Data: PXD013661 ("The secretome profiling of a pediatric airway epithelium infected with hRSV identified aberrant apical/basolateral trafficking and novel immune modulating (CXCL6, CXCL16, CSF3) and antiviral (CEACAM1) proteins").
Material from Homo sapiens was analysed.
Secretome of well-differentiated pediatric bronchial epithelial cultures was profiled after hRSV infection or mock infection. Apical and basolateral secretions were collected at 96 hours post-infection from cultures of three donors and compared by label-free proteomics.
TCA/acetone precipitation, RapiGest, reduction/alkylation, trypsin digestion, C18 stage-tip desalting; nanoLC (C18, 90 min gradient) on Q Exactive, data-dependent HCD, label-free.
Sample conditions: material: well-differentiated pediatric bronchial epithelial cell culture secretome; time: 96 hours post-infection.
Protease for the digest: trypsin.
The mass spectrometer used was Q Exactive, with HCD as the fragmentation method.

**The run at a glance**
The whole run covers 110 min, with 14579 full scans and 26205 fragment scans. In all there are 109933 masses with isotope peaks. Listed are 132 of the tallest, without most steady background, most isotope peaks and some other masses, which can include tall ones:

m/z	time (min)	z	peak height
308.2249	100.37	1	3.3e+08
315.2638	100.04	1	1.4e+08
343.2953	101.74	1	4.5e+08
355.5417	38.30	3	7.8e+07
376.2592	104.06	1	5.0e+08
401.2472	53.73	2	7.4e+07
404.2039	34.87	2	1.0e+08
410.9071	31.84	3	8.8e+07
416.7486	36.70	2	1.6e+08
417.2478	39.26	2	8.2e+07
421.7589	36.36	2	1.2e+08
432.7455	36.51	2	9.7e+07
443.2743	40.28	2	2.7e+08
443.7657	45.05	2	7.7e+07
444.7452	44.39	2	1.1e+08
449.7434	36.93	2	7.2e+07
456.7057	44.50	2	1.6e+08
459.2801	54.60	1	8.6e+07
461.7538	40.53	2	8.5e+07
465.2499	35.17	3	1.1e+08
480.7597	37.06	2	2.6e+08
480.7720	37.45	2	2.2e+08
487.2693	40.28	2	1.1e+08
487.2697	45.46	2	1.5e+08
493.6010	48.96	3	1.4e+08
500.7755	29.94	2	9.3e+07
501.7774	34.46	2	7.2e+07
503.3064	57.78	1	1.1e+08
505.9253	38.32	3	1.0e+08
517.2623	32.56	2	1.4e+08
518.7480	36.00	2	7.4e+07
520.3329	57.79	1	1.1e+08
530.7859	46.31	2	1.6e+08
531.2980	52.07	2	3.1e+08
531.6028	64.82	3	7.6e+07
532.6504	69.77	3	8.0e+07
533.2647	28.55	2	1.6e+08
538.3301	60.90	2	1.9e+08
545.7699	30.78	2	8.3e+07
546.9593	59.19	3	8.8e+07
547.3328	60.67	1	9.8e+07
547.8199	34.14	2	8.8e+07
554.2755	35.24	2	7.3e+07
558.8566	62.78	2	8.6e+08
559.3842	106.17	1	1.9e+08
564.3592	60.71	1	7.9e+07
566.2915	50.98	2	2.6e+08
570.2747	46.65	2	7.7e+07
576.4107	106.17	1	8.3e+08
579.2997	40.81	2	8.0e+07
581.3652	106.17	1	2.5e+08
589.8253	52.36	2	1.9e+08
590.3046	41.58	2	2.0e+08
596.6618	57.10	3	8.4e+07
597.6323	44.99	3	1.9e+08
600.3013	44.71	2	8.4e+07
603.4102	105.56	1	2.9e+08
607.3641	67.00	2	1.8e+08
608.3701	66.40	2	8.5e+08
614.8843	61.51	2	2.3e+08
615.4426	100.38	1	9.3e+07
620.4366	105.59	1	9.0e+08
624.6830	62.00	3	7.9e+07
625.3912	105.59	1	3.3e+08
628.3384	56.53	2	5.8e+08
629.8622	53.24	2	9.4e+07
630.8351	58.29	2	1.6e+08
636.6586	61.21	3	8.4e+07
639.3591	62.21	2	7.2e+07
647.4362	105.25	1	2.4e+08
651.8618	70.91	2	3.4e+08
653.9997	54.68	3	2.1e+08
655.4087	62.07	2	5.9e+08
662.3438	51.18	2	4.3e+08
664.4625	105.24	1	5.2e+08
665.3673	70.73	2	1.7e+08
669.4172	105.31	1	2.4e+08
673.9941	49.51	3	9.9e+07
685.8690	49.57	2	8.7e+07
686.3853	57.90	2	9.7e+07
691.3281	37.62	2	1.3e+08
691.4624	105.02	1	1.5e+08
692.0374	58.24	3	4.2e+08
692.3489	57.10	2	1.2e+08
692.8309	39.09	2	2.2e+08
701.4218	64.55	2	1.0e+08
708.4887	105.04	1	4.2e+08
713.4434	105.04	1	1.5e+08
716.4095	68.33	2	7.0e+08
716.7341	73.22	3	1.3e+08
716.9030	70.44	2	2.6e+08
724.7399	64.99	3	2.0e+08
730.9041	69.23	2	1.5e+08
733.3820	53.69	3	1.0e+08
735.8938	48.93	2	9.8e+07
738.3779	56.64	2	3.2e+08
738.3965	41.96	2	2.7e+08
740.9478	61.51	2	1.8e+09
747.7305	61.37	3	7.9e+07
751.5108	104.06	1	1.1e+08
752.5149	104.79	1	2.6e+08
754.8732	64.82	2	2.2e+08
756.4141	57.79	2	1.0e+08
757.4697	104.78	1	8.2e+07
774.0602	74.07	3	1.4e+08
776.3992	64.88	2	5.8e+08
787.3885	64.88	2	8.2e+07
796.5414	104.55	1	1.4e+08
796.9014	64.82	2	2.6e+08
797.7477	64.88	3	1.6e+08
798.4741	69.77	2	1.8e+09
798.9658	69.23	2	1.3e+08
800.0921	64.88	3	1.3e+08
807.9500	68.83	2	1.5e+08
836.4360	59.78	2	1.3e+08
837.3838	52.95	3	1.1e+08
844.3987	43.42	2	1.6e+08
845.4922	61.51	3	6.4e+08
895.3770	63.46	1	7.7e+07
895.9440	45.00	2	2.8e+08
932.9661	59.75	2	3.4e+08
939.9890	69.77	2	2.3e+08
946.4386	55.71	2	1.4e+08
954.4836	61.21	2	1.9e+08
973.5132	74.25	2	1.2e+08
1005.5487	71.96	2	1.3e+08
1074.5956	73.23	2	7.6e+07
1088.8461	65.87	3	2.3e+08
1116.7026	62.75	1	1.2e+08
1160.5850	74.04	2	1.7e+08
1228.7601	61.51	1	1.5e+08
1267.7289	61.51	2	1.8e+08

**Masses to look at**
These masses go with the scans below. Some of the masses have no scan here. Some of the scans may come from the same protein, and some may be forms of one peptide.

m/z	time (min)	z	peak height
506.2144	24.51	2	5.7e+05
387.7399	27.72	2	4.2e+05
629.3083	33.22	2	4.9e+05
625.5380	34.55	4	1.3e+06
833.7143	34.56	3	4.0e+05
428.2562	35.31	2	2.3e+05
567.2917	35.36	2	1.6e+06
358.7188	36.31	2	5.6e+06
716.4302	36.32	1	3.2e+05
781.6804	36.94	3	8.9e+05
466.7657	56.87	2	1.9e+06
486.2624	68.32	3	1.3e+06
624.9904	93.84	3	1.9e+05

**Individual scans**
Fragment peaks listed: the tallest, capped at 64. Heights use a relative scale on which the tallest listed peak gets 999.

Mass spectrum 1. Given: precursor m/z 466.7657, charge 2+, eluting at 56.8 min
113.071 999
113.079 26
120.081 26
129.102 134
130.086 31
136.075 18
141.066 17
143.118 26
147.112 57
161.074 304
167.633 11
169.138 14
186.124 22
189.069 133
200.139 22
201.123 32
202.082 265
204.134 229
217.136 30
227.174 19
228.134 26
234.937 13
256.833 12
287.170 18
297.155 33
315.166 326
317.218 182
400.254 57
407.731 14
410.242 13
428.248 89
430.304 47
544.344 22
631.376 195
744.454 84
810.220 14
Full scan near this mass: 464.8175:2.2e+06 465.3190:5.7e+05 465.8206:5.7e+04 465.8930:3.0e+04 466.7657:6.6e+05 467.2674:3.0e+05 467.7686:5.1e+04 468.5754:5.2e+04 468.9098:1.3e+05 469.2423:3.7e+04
Call: GMISNLLGK 0.99
Protein: Plasminogen activator inhibitor 1 (SERPINE1, P05121)
Annotation: y1 147.112, y2 204.134, y3 317.218, y4 430.304, y5 544.344, y6 631.376, y7 744.454, b2 189.069, y1-H2O 129.102, y1-NH3 130.086, y2-H2O 186.124, a2 161.074, internal-ISN-H2O 297.155, internal-ISN 315.166, internal-ISNL 428.248

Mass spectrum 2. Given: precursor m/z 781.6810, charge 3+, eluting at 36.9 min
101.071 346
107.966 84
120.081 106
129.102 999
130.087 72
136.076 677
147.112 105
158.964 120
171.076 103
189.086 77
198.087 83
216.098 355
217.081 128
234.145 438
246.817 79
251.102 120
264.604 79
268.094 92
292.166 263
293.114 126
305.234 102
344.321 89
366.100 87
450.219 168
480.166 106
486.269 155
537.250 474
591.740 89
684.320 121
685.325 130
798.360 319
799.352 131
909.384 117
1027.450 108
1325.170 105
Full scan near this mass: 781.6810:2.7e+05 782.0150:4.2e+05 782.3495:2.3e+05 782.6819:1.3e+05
Call: YKVDYESQSTDTQNFSSESK 0.90
Protein: Insulin-like growth factor-binding protein 3 (IGFBP3, P17936)
Annotation: y1 147.112, y2 234.145, y4 450.219, y5 537.250, y6 684.320, b2 292.166, b6 798.360, y1-H2O 129.102, y1-NH3 130.087, y8-NH3 909.384, internal-ST-H2O 171.076, internal-ST 189.086, internal-SQ-H2O 198.087, internal-SQ 216.098, internal-ES 217.081, internal-YE 293.114, imm Q 101.071, imm F 120.081, imm Y 136.076

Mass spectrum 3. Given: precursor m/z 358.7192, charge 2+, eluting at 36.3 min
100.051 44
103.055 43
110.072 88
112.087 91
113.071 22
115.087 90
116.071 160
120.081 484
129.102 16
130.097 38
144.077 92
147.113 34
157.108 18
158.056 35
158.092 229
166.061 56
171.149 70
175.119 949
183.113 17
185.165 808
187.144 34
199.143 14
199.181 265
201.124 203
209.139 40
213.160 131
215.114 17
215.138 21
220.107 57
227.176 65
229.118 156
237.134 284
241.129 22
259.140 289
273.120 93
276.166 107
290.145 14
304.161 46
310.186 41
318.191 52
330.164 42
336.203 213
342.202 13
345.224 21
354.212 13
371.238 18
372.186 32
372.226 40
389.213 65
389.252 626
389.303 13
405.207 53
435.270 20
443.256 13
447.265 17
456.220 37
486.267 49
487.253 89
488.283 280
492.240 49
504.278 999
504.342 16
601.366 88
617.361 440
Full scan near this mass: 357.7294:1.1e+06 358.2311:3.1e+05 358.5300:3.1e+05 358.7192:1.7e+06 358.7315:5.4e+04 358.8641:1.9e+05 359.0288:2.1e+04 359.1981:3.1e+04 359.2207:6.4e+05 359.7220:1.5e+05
Call: VLGKDGK 0.85
Protein: THO complex subunit 2 (THOC2, Q8NI27) (or a close relative)
Annotation: y1 147.113, y5 504.278, y6 617.361, b2 213.160, y1-H2O 129.102, y5-H2O 486.267, y5-NH3 487.253, a2 185.165
Probable second peptide in the scan: VHVVFSTER/3 at m/z 358.53, with y1 175.119, b2 237.134, y2 304.161, b3 336.203, y3 405.207, b4 435.270, y4 492.240

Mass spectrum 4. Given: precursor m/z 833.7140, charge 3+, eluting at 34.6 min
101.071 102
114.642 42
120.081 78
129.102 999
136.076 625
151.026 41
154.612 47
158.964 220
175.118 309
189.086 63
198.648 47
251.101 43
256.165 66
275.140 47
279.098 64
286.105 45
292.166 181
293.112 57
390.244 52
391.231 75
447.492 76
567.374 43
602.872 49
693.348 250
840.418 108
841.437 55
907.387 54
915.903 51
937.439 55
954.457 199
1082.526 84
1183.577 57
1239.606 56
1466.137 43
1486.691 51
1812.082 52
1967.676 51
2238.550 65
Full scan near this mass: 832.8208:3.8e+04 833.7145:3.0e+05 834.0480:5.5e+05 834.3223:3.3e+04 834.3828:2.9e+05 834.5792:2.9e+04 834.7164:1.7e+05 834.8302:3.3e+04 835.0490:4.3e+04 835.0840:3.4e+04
Against scan 2, the neutral mass is about 156.10 Da heavier. Recurring here: scan 2's b2. Moved by the same mass: scan 2's y2 to 390.244 (y3 here), y5 to 693.348 (y6 here), y6 to 840.418 (y7 here).
Call: YKVDYESQSTDTQNFSSESKR 0.99
Protein: Insulin-like growth factor-binding protein 3 (IGFBP3, P17936)
Annotation: y1 175.118, y3 390.244, y6 693.348, y7 840.418, y8 954.457, y9 1082.526, y10 1183.577, y13 1486.691, y16++ 915.903, b2 292.166, b3 391.231, y8-NH3 937.439, y16-NH3++ 907.387, b2-NH3 275.140, internal-ST 189.086, internal-DY-CO 251.101, internal-DY 279.098, internal-YE 293.112, imm Q 101.071, imm F 120.081, imm Y 136.076

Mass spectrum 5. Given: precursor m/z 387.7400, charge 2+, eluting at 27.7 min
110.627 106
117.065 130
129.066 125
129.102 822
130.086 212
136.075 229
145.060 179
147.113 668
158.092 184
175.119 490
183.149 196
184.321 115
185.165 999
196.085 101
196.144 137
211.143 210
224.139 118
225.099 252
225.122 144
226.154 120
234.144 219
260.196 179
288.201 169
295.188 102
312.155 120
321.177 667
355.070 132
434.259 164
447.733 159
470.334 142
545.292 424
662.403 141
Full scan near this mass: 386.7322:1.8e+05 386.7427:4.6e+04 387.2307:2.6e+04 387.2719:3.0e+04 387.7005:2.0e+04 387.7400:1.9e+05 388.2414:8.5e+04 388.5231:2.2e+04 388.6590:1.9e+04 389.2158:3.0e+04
Call: unassigned

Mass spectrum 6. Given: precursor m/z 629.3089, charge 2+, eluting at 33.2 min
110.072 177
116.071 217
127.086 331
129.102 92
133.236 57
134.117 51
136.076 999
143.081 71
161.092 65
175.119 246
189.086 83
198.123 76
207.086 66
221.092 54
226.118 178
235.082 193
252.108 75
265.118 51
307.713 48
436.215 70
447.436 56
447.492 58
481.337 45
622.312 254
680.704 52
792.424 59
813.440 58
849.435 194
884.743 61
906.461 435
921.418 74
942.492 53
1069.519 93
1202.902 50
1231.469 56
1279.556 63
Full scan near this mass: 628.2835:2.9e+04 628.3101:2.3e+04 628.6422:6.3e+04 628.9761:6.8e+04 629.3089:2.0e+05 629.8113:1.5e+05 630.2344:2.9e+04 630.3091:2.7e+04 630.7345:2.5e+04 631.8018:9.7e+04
Call: unassigned

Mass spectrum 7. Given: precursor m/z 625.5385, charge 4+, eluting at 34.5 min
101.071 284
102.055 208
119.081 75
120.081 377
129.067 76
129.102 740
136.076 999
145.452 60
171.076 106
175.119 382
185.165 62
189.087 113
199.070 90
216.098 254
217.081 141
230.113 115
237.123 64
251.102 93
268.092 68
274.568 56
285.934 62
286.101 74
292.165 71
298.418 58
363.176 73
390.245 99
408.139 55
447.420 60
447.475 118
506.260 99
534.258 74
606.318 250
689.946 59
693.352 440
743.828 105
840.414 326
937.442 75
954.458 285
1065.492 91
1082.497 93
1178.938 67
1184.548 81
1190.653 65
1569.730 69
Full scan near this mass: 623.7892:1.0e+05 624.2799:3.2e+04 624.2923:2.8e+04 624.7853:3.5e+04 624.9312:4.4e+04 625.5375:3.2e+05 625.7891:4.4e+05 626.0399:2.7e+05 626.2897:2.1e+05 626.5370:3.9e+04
The same neutral mass as scan 4, at another charge and at about the same time. Recurring here: that scan's b2, y1, y3, y6, y7 and y8.
Call: YKVDYESQSTDTQNFSSESKR 0.90
Protein: Insulin-like growth factor-binding protein 3 (IGFBP3, P17936)
Annotation: y1 175.119, y3 390.245, y5 606.318, y6 693.352, y7 840.414, y8 954.458, b2 292.165, b4 506.260, y8-NH3 937.442, y9-NH3 1065.492, internal-ST-H2O 171.076, internal-ST 189.087, internal-ES-H2O 199.070, internal-SQ 216.098, internal-ES 217.081, internal-TQ 230.113, internal-DYE 408.139, imm Q 101.071, imm E 102.055, imm F 120.081, imm Y 136.076

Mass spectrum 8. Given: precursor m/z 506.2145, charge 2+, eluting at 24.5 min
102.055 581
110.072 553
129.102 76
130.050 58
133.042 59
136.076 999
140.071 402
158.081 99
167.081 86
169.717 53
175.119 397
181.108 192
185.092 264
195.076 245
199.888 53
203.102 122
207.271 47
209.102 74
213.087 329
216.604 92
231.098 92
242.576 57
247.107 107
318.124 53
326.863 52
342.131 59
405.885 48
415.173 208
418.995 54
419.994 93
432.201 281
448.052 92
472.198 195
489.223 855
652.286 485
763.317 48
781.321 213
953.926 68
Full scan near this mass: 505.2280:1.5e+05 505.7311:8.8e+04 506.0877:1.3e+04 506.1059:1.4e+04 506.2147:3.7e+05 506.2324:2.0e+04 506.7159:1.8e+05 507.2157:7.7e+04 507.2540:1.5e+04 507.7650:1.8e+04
Call: ETEYGPC(+57.02)R 0.99
Protein: Insulin-like growth factor-binding protein 3 (IGFBP3, P17936)
Annotation: y1 175.119, y3 432.201, y4 489.223, y5 652.286, y6 781.321, b2 231.098, y2-NH3 318.124, y3-NH3 415.173, y4-NH3 472.198, y6-H2O 763.317, b2-H2O 213.087, b3-H2O 342.131, a1 102.055, a2 203.102, imm C(cam) 133.042, imm Y 136.076

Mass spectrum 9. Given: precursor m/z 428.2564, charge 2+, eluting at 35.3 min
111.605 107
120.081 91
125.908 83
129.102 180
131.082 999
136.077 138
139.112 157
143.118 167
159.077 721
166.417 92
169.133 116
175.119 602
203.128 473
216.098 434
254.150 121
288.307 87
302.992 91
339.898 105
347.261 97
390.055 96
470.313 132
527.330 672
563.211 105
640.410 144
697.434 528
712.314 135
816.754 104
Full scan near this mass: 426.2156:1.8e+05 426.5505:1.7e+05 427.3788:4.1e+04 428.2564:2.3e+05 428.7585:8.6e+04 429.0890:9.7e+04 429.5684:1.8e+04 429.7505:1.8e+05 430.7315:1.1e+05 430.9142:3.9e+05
Call: SAGLGPVVR 0.99
Protein: Insulin-like growth factor-binding protein 3 (IGFBP3, P17936)
Annotation: y1 175.119, y4 470.313, y5 527.330, y6 640.410, y7 697.434, b2 159.077, b3 216.098, a2 131.082, internal-GPV 254.150

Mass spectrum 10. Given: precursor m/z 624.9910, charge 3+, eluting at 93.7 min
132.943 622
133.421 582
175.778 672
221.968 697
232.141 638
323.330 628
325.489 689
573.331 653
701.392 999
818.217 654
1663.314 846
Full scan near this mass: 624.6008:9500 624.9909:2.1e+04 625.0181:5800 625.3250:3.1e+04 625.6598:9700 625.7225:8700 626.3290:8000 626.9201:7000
Call: (+42.01)-AVSTEELEATVQEVLGR 0.60
Protein: Small integral membrane protein 22 (SMIM22, K7EJ46), if the peptide is right
Annotation: y2 232.141, y5 573.331, y6 701.392

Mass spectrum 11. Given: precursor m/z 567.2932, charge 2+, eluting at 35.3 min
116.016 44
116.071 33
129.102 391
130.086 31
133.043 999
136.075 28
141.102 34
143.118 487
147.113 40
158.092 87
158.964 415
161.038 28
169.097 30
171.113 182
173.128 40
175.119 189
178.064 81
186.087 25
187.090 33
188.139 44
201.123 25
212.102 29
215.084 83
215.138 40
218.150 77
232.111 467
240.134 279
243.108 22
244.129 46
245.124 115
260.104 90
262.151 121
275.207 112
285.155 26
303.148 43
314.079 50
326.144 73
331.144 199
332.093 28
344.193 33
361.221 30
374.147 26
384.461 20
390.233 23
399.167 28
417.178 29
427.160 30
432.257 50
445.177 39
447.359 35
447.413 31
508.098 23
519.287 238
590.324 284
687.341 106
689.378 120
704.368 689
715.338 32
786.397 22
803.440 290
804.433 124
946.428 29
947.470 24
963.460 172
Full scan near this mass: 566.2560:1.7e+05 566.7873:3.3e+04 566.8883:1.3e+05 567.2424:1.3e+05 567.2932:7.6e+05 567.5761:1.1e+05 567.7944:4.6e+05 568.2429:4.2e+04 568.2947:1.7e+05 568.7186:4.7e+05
Call: GLC(+57.02)VNASAVSR 0.99
Protein: Insulin-like growth factor-binding protein 3 (IGFBP3, P17936)
Annotation: y1 175.119, y2 262.151, y3 361.221, y4 432.257, y5 519.287, y6 590.324, y7 704.368, y8 803.440, y9 963.460, b2 171.113, b3 331.144, y1-NH3 158.092, y2-NH3 245.124, y3-NH3 344.193, y7-NH3 687.341, a2 143.118, a3 303.148, internal-NA 186.087, internal-C(+57.02)V-CO 232.111, internal-C(+57.02)V 260.104, internal-VNA 285.155, internal-C(+57.02)VN 374.147, imm C(cam) 133.043

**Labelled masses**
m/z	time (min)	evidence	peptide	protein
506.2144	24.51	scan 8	ETEYGPC(+57.02)R	IGFBP3
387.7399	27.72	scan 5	unknown	-
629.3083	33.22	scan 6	unknown	-
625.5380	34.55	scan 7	YKVDYESQSTDTQNFSSESKR	IGFBP3
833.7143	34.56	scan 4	YKVDYESQSTDTQNFSSESKR	IGFBP3
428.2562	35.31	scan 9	SAGLGPVVR	IGFBP3
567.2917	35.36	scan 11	GLC(+57.02)VNASAVSR	IGFBP3
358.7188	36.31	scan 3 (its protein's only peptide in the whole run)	VLGKDGK	THOC2 (or a close relative) (rests on one peptide)
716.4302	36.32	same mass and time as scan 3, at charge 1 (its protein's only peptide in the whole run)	VLGKDGK	THOC2 (or a close relative) (rests on one peptide)
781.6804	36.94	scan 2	YKVDYESQSTDTQNFSSESK	IGFBP3
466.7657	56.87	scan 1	GMISNLLGK	SERPINE1
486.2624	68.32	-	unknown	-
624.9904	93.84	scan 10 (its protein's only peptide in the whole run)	(+42.01)-AVSTEELEATVQEVLGR (uncertain)	SMIM22, if the peptide is right (rests on one peptide)

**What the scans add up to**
- Scans 2, 4, 7, 8, 9 and 11: 5 peptides of Insulin-like growth factor-binding protein 3 (IGFBP3, P17936). These scans cover residues 31-39, 112-122 and 186-214 of its 291 residues.